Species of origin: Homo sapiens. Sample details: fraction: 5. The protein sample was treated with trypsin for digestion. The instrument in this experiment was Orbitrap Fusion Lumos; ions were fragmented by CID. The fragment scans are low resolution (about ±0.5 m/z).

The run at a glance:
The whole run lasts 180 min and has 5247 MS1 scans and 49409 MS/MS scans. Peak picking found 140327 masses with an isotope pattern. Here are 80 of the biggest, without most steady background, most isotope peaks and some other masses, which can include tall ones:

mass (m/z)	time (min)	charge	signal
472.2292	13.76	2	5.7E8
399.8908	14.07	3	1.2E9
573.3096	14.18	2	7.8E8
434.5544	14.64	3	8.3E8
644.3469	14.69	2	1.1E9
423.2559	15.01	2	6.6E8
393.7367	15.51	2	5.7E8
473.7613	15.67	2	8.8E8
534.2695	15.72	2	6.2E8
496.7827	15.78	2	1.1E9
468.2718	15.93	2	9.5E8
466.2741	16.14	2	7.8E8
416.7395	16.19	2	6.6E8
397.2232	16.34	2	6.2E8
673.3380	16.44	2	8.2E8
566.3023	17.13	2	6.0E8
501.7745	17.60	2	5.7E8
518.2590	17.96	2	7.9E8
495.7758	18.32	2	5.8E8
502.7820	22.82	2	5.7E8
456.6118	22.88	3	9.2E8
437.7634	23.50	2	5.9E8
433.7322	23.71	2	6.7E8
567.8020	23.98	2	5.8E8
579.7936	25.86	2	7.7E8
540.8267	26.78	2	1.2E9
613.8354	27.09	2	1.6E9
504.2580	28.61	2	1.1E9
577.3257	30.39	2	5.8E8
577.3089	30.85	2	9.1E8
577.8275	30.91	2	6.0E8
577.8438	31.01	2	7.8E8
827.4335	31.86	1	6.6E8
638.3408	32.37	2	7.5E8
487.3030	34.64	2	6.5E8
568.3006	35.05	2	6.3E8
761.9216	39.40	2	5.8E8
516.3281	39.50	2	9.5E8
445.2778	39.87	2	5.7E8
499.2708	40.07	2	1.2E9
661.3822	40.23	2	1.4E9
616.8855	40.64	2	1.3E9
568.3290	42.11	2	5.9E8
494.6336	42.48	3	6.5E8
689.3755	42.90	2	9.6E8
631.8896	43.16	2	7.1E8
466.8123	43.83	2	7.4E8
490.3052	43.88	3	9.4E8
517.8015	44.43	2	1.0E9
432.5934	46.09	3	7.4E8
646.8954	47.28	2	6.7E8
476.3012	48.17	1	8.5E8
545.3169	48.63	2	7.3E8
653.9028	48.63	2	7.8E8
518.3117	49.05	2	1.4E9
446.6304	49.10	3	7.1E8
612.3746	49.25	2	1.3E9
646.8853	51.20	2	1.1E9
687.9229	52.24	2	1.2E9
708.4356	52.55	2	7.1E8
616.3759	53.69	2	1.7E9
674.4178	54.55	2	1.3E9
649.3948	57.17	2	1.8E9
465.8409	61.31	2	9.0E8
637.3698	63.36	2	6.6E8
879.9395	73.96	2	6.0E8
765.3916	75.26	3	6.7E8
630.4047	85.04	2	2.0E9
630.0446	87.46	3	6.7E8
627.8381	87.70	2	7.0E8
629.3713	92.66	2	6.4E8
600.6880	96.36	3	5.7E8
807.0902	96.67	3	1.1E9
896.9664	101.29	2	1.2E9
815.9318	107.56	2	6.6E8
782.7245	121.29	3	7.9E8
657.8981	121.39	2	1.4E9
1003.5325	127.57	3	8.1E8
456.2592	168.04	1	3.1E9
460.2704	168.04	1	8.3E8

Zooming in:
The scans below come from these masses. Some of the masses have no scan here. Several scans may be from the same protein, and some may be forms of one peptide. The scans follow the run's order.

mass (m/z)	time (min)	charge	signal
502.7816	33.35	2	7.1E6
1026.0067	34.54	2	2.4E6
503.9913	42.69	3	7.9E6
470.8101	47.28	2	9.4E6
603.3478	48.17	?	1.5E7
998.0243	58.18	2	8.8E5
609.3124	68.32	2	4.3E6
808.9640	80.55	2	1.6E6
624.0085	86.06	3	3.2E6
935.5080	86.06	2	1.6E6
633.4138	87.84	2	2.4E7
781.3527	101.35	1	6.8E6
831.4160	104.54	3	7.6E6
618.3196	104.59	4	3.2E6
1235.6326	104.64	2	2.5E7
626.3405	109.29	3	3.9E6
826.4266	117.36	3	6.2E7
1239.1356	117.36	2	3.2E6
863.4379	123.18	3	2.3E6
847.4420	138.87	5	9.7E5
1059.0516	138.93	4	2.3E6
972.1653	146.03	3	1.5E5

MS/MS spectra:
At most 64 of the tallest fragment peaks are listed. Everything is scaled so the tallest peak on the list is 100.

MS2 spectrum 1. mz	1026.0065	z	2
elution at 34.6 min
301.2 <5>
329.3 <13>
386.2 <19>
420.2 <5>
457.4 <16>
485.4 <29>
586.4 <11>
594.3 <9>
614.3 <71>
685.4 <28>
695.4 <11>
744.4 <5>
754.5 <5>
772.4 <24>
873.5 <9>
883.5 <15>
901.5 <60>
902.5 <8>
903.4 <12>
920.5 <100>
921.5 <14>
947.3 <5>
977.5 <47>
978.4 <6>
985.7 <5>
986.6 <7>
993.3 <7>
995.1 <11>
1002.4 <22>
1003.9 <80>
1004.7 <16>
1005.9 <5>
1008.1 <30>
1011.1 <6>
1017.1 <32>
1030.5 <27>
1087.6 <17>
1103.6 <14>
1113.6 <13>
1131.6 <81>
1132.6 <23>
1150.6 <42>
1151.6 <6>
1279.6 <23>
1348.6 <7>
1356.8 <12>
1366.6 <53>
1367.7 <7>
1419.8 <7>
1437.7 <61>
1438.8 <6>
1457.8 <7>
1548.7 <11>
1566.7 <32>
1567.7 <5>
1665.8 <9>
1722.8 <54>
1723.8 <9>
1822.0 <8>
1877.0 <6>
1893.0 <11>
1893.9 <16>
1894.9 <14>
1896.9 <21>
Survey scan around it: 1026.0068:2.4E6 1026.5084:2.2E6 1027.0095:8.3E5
ID: [TMT6plex]-VGVEASEETPQTSSSSAR
Match confidence: 0.99
Also possible: none
Protein: GRB10-interacting GYF protein 2 (GIGYF2, Q6Y7W6)
Assigned peaks:
  920.5 y9
  1131.6 b9
  614.3 b4
  1437.7 y14
  901.5 b7
  1722.8 y17
  1366.6 y13
  1150.6 y11
  1017.1 p-H2O++
  1566.7 y15
  485.4 b3
  685.4 b5
  1030.5 b8
  772.4 b6
  1279.6 y12
  1002.4 a8
  386.2 b2
  457.4 a3
  883.5 b7-H2O
  1103.6 a9
  921.5 y9 13C
  329.3 b1
  1113.6 b9-H2O
  1356.8 b11
  903.4 y9-NH3
  695.4 y7
  586.4 a4
  1548.7 y15-H2O
  873.5 a7
  1665.8 y16
  594.3 y6
  1723.8 y17 13C
  1457.8 b12
  1367.7 y13 13C
  1419.8 y14-H2O
  1348.6 y13-H2O
  1877.0 b17
  1438.8 y14 13C
  1151.6 y11 13C
  420.2 y4
  744.4 a6
  1567.7 y15 13C
  301.2 a1
  754.5 b6-H2O

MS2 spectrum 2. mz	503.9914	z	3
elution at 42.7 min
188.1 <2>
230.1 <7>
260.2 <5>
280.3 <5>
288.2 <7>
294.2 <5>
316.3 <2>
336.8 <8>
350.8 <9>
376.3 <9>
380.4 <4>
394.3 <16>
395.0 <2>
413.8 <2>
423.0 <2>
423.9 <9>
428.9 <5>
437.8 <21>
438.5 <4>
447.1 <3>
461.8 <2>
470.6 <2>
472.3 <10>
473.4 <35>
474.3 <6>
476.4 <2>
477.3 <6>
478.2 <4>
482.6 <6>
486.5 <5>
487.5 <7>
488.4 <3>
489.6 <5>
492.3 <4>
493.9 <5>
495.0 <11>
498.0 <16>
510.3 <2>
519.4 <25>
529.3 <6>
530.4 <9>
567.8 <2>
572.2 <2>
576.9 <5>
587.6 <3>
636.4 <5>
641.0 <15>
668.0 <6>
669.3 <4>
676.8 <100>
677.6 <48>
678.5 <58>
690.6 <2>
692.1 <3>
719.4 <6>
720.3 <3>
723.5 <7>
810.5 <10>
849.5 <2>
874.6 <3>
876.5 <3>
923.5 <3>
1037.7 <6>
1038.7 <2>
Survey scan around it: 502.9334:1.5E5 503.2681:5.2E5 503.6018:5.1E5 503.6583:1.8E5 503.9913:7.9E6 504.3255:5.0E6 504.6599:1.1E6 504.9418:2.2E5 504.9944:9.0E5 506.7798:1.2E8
ID: [TMT6plex]-K[TMT6plex]LSSYPK[TMT6plex]
Match confidence: 0.99
Also possible: none
Protein: Protein ELYS (AHCTF1, Q8WYP5)
Assigned peaks:
  473.4 y2
  519.4 b5++
  437.8 b4++
  498.0 p-H2O+++
  394.3 b3++
  810.5 y5
  350.8 b2++
  376.3 y1
  723.5 y4
  1037.7 b5
  474.3 y2 13C
  636.4 y3
  294.2 b1++
  923.5 y6
  874.6 b4
  1038.7 b5 13C

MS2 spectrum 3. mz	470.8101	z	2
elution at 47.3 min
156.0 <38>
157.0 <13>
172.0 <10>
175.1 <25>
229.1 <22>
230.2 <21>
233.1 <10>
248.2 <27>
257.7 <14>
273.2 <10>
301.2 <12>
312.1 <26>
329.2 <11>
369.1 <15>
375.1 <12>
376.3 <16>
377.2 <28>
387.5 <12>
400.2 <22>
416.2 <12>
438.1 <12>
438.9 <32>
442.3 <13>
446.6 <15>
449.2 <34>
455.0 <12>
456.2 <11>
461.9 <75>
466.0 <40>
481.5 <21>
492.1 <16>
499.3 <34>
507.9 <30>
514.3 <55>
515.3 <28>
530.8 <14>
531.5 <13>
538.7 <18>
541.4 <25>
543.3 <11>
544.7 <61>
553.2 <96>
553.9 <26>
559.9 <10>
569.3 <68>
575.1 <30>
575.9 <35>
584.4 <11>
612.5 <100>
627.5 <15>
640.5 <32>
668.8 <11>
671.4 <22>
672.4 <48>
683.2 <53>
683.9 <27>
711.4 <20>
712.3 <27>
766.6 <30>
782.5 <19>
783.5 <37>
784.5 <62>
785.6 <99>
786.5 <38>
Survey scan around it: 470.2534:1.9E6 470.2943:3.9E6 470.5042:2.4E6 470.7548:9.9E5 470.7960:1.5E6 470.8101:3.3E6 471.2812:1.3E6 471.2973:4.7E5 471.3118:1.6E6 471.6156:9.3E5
ID: [TMT6plex]-AVVLPGR
Match confidence: 0.90
Also possible: none
Protein: Protein ELYS (AHCTF1, Q8WYP5) (or a close relative)
Assigned peaks:
  612.5 b4
  461.9 p-H2O++
  499.3 b3
  640.5 y6
  766.6 b6
  541.4 y5
  175.1 y1
  400.2 b2
  481.5 b3-H2O
  442.3 y4
  301.2 b1
  329.2 y3
  273.2 a1

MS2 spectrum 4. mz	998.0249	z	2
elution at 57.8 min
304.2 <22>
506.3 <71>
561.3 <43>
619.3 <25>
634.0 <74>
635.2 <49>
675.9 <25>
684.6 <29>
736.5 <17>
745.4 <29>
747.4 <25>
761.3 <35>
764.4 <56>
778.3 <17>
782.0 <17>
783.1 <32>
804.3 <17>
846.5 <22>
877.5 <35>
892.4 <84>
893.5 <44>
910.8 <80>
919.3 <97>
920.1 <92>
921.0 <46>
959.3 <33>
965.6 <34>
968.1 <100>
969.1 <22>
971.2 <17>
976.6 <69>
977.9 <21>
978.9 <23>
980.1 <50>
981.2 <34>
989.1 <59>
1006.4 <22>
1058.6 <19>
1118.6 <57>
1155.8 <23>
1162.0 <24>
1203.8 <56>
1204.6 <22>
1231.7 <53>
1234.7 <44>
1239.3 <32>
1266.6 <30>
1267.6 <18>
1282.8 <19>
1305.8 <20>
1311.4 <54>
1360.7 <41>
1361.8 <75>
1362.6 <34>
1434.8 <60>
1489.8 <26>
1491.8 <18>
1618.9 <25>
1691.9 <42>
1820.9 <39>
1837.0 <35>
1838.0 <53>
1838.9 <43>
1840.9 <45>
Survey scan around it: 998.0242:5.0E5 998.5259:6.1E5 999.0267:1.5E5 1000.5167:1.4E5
ID: [TMT6plex]-FEEEIK[TMT6plex]AEQEER
Match confidence: 0.99
Also possible: none
Protein: EF-hand domain-containing protein D2 (EFHD2, Q96C19)
Assigned peaks:
  506.3 b2
  1434.8 b8
  989.1 p-H2O++
  1118.6 y7
  764.4 b4
  1231.7 y8
  635.2 b3
  1234.7 b6
  561.3 y4
  1691.9 b10
  1360.7 y9
  1820.9 b11
  761.3 y6
  877.5 b5
  745.4 y10++
  1489.8 y10
  1618.9 y11
  846.5 b10++
  304.2 y2
  1305.8 b7
  782.0 b9++
  736.5 a4 or y10-H2O++

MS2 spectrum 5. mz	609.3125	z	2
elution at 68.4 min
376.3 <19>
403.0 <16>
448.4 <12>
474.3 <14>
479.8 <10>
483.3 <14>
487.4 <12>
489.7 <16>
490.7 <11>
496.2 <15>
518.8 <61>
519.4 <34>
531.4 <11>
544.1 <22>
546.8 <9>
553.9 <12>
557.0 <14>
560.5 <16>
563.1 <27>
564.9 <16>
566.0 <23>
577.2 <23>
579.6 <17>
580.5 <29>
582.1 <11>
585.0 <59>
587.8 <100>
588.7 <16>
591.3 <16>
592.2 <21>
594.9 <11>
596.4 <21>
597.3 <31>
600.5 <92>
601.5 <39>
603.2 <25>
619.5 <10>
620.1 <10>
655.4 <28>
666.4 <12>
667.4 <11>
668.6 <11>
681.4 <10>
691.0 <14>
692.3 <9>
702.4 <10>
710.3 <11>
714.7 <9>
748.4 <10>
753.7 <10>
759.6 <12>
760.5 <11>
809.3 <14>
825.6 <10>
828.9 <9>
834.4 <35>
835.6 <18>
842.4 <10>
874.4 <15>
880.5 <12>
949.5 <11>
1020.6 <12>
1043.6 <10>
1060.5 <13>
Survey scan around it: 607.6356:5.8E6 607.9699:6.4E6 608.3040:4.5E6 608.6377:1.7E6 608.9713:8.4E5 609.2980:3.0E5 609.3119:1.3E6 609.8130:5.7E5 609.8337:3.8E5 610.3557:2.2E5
ID: no reliable match

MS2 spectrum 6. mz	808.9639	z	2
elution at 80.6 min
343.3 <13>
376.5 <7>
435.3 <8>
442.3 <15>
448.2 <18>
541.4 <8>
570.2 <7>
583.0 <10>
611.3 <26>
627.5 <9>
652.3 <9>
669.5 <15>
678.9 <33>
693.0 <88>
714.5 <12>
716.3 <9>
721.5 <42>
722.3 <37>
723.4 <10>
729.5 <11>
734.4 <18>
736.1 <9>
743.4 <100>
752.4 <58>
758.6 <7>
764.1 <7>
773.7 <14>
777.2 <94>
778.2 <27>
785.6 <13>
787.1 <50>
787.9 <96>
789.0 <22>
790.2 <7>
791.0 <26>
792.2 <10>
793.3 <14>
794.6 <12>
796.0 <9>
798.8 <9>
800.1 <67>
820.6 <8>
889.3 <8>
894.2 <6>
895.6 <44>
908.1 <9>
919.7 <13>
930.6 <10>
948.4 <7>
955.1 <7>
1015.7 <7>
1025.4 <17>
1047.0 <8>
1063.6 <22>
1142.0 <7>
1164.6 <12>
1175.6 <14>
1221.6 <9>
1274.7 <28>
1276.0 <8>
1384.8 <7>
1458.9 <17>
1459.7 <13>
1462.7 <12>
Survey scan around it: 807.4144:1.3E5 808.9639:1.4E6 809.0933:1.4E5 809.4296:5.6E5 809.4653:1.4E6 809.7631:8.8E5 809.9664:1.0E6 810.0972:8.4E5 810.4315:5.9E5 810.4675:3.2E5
ID: [TMT6plex]-LVARPEPATGYTL
Match confidence: 0.99
Also possible: none
Protein: Fascin (FSCN1, Q16658)
Assigned peaks:
  743.4 b12++
  693.0 b11++
  800.1 p-H2O++
  895.6 b6
  1274.7 y12
  1063.6 b8
  669.5 b4
  442.3 b2
  1175.6 y11
  343.3 b1
  1164.6 b9
  583.0 b9++
  1221.6 b10
  652.3 b4-NH3
  435.3 y4-H2O
  948.4 y9
  1384.8 b11

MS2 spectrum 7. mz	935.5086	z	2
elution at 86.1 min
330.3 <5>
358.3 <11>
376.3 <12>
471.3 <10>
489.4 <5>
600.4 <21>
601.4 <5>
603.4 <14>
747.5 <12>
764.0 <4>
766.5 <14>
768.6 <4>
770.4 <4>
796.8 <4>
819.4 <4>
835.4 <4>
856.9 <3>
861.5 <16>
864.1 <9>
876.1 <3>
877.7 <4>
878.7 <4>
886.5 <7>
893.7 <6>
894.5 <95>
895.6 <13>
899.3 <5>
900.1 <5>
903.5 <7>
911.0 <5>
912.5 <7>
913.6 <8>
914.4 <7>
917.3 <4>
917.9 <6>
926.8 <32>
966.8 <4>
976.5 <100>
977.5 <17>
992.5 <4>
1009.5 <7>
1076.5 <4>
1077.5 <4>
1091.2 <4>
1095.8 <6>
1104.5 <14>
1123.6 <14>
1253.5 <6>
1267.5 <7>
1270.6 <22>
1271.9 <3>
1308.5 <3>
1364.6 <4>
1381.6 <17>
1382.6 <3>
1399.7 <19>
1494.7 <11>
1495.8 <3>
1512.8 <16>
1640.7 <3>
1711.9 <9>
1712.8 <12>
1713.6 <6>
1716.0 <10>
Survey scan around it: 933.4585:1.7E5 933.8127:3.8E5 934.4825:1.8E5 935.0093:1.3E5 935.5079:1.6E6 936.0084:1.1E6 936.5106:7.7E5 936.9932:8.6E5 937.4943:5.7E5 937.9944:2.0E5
ID: [TMT6plex]-QLEFNDGAYNIK[TMT6plex]
Match confidence: 0.99
Also possible: none
Protein: Fascin (FSCN1, Q16658)
Assigned peaks:
  976.5 b6
  894.5 y6
  926.8 p-H2O++
  1270.6 y9
  600.4 b3
  1399.7 y10
  977.5 b6 13C
  1381.6 b10
  1512.8 y11
  861.5 b5
  766.5 y4
  1104.5 b8
  1123.6 y8
  603.4 y3
  895.6 y6 13C
  747.5 b4
  376.3 y1
  358.3 b1
  1494.7 b11
  471.3 b2
  1267.5 b9
  1009.5 y7
  1253.5 y9-NH3
  330.3 a1
  489.4 y2
  601.4 b3 13C
  1076.5 a8
  992.5 y7-NH3
  1364.6 b10-NH3

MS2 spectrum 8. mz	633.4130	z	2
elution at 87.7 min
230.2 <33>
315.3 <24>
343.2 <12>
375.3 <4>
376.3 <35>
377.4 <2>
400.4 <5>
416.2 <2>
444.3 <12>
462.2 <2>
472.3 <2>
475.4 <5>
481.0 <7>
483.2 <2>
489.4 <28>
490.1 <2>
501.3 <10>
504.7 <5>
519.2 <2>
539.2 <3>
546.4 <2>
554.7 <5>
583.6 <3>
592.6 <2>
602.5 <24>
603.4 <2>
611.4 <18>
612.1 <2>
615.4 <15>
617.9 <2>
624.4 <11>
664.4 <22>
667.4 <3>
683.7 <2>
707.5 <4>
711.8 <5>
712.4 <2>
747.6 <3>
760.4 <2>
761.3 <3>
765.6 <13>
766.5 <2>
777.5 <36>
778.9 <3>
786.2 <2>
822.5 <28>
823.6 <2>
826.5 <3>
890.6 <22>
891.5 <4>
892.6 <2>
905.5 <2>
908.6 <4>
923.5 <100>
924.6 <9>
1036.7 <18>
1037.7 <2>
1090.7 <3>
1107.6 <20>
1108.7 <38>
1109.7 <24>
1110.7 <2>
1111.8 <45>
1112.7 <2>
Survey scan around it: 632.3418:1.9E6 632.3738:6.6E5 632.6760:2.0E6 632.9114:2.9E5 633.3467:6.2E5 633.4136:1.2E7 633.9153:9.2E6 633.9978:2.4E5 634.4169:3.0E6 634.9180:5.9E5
ID: [TMT6plex]-ITGYIIK[TMT6plex]
Match confidence: 0.90
Also possible: none
Protein: Fibronectin (FN1, P02751)
Assigned peaks:
  923.5 y6
  777.5 b5
  376.3 y1
  489.4 y2
  822.5 y5
  315.3 a1
  602.5 y3
  890.6 b6
  664.4 b4
  765.6 y4
  343.2 b1
  444.3 b2
  624.4 p-H2O++
  501.3 b3
  924.6 y6 13C
  891.5 b6 13C
  823.6 y5 13C
  766.5 y4 13C
  377.4 y1 13C
  603.4 y3 13C
  472.3 y2-NH3
  905.5 y6-H2O
  416.2 a2

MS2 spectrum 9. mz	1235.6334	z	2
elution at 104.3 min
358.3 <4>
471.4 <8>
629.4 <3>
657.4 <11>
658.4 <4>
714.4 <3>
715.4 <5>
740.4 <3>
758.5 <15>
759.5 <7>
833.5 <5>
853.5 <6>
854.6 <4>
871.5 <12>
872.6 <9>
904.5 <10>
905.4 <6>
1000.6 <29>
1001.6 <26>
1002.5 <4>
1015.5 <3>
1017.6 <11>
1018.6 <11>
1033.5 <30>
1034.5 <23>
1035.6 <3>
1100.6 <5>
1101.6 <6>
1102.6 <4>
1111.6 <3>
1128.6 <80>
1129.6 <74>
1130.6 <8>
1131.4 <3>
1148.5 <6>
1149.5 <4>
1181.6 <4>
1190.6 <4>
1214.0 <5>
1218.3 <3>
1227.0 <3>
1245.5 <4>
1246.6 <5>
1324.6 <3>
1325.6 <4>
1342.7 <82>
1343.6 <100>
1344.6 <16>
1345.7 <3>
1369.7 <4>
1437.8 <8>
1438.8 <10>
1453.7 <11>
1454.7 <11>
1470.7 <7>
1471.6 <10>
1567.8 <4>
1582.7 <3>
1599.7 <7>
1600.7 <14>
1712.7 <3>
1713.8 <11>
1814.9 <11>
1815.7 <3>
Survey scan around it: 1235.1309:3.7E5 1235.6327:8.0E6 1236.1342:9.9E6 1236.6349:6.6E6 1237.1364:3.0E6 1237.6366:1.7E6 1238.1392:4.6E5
ID: [TMT6plex]-QIWTLEQPPDEAGSAAVC[Carbamidomethyl]LR
Match confidence: 0.99
Also possible: none
Protein: Fascin (FSCN1, Q16658)
Assigned peaks:
  1342.7 y13
  1128.6 b7
  1033.5 y10
  1000.6 b6
  1034.5 y10 13C
  758.5 b4
  871.5 b5
  657.4 b3
  1454.7 y14-NH3 13C
  1453.7 y14-NH3
  904.5 y9
  1437.8 b10
  471.4 b2
  1599.7 y15
  1470.7 y14
  853.5 b5-H2O
  905.4 y9 13C
  1148.5 y11
  1100.6 a7
  833.5 y8
  1245.5 y12
  1149.5 y11 13C
  658.4 b3 13C
  1325.6 y13-NH3
  358.3 b1
  740.4 b4-H2O
  1015.5 y10-H2O
  1712.7 y16
  1582.7 y15-NH3
  1324.6 y13-H2O
  629.4 a3
  1111.6 b7-NH3

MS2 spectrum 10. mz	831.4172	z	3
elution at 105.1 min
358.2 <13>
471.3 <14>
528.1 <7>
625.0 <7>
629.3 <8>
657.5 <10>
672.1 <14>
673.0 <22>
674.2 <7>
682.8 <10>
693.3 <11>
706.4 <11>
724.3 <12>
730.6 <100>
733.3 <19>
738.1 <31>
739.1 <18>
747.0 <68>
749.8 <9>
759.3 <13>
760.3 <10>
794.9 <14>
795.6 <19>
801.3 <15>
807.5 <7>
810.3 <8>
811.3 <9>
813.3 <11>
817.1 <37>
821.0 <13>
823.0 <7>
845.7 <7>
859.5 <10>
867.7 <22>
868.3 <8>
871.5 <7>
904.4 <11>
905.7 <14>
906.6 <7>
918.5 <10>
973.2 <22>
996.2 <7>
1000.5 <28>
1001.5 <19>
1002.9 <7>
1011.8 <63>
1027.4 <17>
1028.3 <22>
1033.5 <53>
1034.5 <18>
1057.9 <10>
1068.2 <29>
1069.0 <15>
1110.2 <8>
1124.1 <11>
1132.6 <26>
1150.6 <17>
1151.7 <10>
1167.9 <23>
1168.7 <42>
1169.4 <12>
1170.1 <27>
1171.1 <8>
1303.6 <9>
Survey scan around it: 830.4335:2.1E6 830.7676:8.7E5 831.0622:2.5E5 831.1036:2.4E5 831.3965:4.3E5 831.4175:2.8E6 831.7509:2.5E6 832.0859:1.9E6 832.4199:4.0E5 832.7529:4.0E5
ID: no reliable match

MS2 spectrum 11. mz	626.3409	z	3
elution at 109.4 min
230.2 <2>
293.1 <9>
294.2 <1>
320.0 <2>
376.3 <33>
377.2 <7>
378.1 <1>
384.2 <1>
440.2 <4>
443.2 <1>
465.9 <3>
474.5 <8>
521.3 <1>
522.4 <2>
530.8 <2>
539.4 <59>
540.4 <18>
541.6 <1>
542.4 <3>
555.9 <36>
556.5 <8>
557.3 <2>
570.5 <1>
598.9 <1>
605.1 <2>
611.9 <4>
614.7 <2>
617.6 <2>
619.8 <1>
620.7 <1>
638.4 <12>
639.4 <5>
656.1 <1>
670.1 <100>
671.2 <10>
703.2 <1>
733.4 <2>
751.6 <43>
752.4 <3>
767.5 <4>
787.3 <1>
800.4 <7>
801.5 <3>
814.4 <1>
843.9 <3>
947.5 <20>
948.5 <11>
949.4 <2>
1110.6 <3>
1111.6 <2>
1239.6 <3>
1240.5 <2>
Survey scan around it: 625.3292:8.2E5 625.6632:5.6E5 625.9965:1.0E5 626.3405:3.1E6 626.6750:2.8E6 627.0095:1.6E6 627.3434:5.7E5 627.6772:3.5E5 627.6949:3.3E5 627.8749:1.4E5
ID: [TMT6plex]-VNVEEFYEVYK[TMT6plex]
Match confidence: 0.99
Also possible: none
Protein: Nucleoside diphosphate kinase homolog 7 (NME7, Q9Y5B8)
Assigned peaks:
  670.1 b9++
  539.4 y2 or y6++
  751.6 b10++
  555.9 b7++
  376.3 y1
  947.5 b6
  638.4 y3
  948.5 b6 13C
  474.5 b6++
  377.2 y1 13C
  800.4 b5
  639.4 y3 13C
  767.5 y4
  1239.6 b8
  801.5 b5 13C
  1110.6 b7
  542.4 b3
  1240.5 b8 13C
  1111.6 b7 13C

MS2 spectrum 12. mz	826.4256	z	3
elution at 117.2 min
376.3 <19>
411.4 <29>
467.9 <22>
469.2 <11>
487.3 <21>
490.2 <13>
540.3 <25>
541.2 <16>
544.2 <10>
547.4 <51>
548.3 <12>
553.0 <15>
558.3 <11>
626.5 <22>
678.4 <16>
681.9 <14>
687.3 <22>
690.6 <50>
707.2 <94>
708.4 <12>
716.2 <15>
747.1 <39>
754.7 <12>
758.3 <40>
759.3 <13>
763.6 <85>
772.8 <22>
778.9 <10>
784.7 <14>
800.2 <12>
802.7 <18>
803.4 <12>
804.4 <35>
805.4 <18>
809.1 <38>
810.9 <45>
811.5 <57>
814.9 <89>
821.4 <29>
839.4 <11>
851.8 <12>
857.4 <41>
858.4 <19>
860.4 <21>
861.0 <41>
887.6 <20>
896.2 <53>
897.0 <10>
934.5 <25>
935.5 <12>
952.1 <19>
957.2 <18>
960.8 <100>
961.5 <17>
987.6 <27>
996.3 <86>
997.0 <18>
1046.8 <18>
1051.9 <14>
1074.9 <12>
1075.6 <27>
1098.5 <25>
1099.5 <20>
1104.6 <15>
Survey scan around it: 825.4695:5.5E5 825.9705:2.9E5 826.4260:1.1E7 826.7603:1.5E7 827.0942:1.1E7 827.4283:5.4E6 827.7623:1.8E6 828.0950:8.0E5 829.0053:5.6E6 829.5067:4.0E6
ID: [Acetyl]-TANGTAEAVQIQFGLINC[Carbamidomethyl]GNK[TMT6plex]
Match confidence: 0.99
Also possible: none
Protein: Fascin (FSCN1, Q16658)
Assigned peaks:
  960.8 y15++
  707.2 y4
  996.3 y16++
  763.6 b15-H2O++
  896.2 y14++
  547.4 y3
  690.6 y10++
  810.9 y12++
  857.4 b9
  758.3 b8
  747.1 y11++
  804.4 y5-NH3
  411.4 y5++
  821.4 y5
  1075.6 y18++
  934.5 y6
  540.3 b6-H2O
  1098.5 b11
  626.5 y9++
  687.3 b7
  467.9 y6++
  860.4 y13++
  487.3 b5
  1099.5 b11 13C
  858.4 b9 13C
  376.3 y1
  1046.8 y17++
  805.4 y5-NH3 13C
  553.0 y8++
  1104.6 y8
  490.2 y2
  759.3 b8 13C
  708.4 y4 13C
  935.5 y6 13C
  548.3 y3 13C
  558.3 b6
  839.4 b9-H2O

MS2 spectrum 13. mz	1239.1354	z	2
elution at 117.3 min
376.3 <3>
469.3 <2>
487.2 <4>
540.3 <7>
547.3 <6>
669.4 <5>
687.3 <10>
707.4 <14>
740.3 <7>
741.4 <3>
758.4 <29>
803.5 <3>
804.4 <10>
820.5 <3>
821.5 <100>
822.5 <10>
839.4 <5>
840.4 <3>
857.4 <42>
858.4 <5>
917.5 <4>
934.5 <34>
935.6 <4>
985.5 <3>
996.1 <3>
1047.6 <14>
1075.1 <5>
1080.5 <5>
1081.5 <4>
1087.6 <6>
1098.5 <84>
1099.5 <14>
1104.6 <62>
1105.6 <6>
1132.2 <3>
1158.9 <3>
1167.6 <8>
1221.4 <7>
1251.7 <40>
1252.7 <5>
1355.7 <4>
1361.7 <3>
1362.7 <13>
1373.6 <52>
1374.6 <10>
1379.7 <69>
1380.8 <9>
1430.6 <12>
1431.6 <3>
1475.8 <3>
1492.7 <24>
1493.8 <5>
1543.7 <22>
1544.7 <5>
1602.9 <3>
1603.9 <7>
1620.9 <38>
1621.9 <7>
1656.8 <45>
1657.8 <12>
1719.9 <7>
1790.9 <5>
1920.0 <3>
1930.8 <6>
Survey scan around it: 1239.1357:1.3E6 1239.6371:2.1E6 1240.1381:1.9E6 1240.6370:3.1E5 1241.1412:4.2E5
The same neutral mass as scan 12, at another charge and at about the same time. The peaks in common include that scan's y1, y3, y4, y5, y6, y8, y16++ and y18++.
ID: [Acetyl]-TANGTAEAVQIQFGLINC[Carbamidomethyl]GNK[TMT6plex]
Match confidence: 0.99
Also possible: none
Protein: Fascin (FSCN1, Q16658)
Assigned peaks:
  821.5 y5
  1098.5 b11
  1379.7 y10
  1104.6 y8
  1373.6 b13
  1656.8 b16
  857.4 b9
  1251.7 y9
  1620.9 y12
  934.5 y6
  758.4 b8
  1492.7 y11
  1543.7 b15
  1047.6 y7
  707.4 y4
  1099.5 b11 13C
  1362.7 y10-NH3
  1657.8 b16 13C
  1430.6 b14
  804.4 y5-NH3
  822.5 y5 13C
  687.3 b7
  1374.6 b13 13C
  1380.8 y10 13C
  1167.6 y20++
  540.3 b6-H2O
  1719.9 y13
  1621.9 y12 13C
  1603.9 y12-NH3
  740.3 b8-H2O
  1930.8 b18
  1105.6 y8 13C
  547.3 y3
  1087.6 y8-NH3
  1080.5 b11-H2O
  1790.9 y14
  1252.7 y9 13C
  858.4 b9 13C
  1075.1 y18++
  1544.7 b15 13C
  1493.8 y11 13C
  669.4 b7-H2O
  839.4 b9-H2O
  917.5 y6-NH3
  1355.7 b13-H2O
  487.2 b5
  935.6 y6 13C
  1132.2 y19++
  985.5 b10
  803.5 y5-H2O
  1361.7 y10-H2O
  1920.0 y15
  1475.8 y11-NH3
  1431.6 b14 13C
  996.1 y16++
  376.3 y1
  1602.9 y12-H2O
  469.3 b5-H2O

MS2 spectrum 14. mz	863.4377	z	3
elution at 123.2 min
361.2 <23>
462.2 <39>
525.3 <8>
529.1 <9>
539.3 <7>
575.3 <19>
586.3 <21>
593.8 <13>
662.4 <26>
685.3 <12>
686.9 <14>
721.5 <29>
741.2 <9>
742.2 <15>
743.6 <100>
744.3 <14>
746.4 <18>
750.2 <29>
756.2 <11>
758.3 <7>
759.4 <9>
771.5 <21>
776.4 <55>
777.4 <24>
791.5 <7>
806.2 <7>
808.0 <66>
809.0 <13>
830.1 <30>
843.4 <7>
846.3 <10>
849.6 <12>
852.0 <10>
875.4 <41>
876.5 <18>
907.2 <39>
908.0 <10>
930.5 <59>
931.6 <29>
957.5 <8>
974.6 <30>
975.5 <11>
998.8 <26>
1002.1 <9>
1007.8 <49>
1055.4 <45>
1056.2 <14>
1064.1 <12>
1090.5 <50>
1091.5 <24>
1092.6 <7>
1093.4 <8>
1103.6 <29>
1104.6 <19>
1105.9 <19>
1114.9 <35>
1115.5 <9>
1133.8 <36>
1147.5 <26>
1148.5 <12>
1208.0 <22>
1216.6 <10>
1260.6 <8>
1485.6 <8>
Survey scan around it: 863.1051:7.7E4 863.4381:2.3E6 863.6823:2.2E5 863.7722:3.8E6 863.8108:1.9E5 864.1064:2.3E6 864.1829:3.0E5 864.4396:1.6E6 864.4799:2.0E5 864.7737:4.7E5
ID: [TMT6plex]-N[Deamidated]GLAC[Carbamidomethyl]LAC[Carbamidomethyl]GPQLEVVNSITGER
Match confidence: 0.98
Also possible: none
Protein: Protein ELYS (AHCTF1, Q8WYP5)
Assigned peaks:
  743.6 b12++
  808.0 b13++
  930.5 b7
  776.4 y7
  1090.5 b8
  1007.8 b17++
  1055.4 b18-H2O++
  875.4 y8
  907.2 b15++
  462.2 y4
  1114.9 b19++
  830.1 y15++
  974.6 y9
  1103.6 y10
  750.2 y14++
  721.5 y13++
  931.6 b7 13C
  1147.5 b9
  662.4 y6
  777.4 y7 13C
  1091.5 b8 13C
  361.2 y3
  586.3 b4
  575.3 y5
  1104.6 y10 13C
  876.5 y8 13C
  746.4 b5
  686.9 b11++
  1148.5 b9 13C
  1064.1 b18++
  975.5 y9 13C
  1216.6 y11
  759.4 y7-NH3
  1002.1 y18++
  957.5 y9-NH3
  758.3 y7-H2O

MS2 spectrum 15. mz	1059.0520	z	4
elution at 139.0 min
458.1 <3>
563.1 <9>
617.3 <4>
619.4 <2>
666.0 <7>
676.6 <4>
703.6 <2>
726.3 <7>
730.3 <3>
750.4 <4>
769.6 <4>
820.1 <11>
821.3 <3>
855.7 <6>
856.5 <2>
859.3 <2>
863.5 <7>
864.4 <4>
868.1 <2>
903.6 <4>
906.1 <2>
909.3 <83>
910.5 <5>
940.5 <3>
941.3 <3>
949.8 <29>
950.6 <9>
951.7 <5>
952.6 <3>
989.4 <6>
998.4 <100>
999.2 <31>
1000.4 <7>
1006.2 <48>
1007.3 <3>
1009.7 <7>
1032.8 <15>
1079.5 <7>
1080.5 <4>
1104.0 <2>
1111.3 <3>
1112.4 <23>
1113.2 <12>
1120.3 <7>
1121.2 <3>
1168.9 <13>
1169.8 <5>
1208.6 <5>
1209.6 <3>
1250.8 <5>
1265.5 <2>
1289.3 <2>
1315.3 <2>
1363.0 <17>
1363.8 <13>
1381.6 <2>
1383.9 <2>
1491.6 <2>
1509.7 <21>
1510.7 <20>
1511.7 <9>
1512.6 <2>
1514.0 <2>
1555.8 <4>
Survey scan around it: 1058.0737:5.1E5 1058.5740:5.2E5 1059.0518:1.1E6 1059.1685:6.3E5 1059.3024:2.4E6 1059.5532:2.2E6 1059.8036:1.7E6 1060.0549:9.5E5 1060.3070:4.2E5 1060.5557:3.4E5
ID: [TMT6plex]-VEYELSEEGDEPQYLDLPSTATSVNIPDLLPGRK[TMT6plex]
Match confidence: 0.99
Also possible: none
Protein: Fibronectin (FN1, P02751)
Assigned peaks:
  998.4 y17++
  909.3 y23+++
  1006.2 b15++
  949.8 y16++ or b14++
  1112.4 y19++
  1509.7 b11
  1510.7 b11 13C
  1363.0 y23++
  1168.9 y20++ or b18++
  820.1 y13++
  563.1 y8++
  1009.7 y7-H2O
  1079.5 b7
  1120.3 b17++
  863.5 b5
  855.7 y14++
  1208.6 b8
  769.6 y12++
  864.4 b5 13C
  676.6 y10++
  750.4 b4
  1080.5 b7 13C
  1209.6 b8 13C
  906.1 y15++
  1289.3 b21-H2O++

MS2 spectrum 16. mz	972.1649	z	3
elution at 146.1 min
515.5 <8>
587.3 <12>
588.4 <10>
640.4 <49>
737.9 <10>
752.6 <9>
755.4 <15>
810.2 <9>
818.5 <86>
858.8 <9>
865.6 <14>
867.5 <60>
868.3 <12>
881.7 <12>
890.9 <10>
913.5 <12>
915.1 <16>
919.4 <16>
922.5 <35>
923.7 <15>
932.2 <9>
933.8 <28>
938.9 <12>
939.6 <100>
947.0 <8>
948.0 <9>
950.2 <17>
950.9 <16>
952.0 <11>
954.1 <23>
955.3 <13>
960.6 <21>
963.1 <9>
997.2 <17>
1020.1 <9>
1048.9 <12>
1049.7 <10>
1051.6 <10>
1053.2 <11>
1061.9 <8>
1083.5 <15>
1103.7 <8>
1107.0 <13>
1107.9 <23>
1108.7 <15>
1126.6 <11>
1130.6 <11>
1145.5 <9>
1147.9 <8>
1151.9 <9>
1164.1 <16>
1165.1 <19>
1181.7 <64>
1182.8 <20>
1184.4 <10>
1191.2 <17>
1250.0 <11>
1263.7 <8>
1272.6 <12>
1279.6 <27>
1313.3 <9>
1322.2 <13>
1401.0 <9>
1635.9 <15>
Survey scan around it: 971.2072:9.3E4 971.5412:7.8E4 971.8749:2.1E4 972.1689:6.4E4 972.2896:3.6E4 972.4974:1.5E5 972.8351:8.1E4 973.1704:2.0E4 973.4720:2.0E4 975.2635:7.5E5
ID: [TMT6plex]-AILLPDLSEPNNEPLFS[Phospho]PASEVPR
Match confidence: 0.90
Also possible: none
Protein: Protein ELYS (AHCTF1, Q8WYP5)
Assigned peaks:
  939.6 p-H3PO4+++
  818.5 b13++
  1181.7 b9
  867.5 y15++ or b14++
  640.4 b4
  922.5 y8
  1279.6 y11
  997.2 b16++
  755.4 y7
  1635.9 b13
  1322.2 b22++ or b23-H3PO4++
  587.3 y5
  1272.6 b21++
  1051.6 y9-H2O
  1313.3 b22-H2O++
  932.2 y16++
  1263.7 b21-H2O++

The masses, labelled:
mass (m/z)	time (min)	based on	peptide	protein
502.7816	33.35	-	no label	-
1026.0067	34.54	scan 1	[TMT6plex]-VGVEASEETPQTSSSSAR	GIGYF2
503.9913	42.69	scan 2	[TMT6plex]-K[TMT6plex]LSSYPK[TMT6plex]	AHCTF1
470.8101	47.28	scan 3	[TMT6plex]-AVVLPGR	AHCTF1 (or a close relative)
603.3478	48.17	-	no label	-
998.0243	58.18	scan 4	[TMT6plex]-FEEEIK[TMT6plex]AEQEER	EFHD2
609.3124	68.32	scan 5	no label	-
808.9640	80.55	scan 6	[TMT6plex]-LVARPEPATGYTL	FSCN1
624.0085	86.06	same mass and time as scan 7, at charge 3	[TMT6plex]-QLEFNDGAYNIK[TMT6plex]	FSCN1
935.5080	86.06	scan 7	[TMT6plex]-QLEFNDGAYNIK[TMT6plex]	FSCN1
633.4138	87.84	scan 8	[TMT6plex]-ITGYIIK[TMT6plex]	FN1
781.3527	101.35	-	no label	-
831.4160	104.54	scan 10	no label	-
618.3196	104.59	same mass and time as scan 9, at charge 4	[TMT6plex]-QIWTLEQPPDEAGSAAVC[Carbamidomethyl]LR	FSCN1
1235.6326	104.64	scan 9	[TMT6plex]-QIWTLEQPPDEAGSAAVC[Carbamidomethyl]LR	FSCN1
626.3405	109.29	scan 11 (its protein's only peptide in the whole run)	[TMT6plex]-VNVEEFYEVYK[TMT6plex]	NME7 (rests on one peptide)
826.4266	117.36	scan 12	[Acetyl]-TANGTAEAVQIQFGLINC[Carbamidomethyl]GNK[TMT6plex]	FSCN1
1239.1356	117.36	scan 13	[Acetyl]-TANGTAEAVQIQFGLINC[Carbamidomethyl]GNK[TMT6plex]	FSCN1
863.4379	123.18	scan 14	[TMT6plex]-N[Deamidated]GLAC[Carbamidomethyl]LAC[Carbamidomethyl]GPQLEVVNSITGER	AHCTF1
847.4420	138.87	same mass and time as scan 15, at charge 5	[TMT6plex]-VEYELSEEGDEPQYLDLPSTATSVNIPDLLPGRK[TMT6plex]	FN1
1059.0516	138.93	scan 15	[TMT6plex]-VEYELSEEGDEPQYLDLPSTATSVNIPDLLPGRK[TMT6plex]	FN1
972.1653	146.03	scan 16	[TMT6plex]-AILLPDLSEPNNEPLFS[Phospho]PASEVPR	AHCTF1

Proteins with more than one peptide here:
- Scans 2, 3, 14 and 16: 4 peptides of Protein ELYS (AHCTF1, Q8WYP5). These scans cover residues 43-64, 119-125, 2104-2127 and 2252-2258 of its 2266 residues. 1 of the peptides could also come from a close relative.
- Scans 6, 7, 9, 12 and 13: 4 peptides of Fascin (FSCN1, Q16658). These scans cover residues 2-22, 44-63, 202-214 and 415-426 of its 493 residues.
- Scans 8 and 15: 2 peptides of Fibronectin (FN1, P02751). These scans cover residues 752-785 and 2021-2027 of its 2477 residues.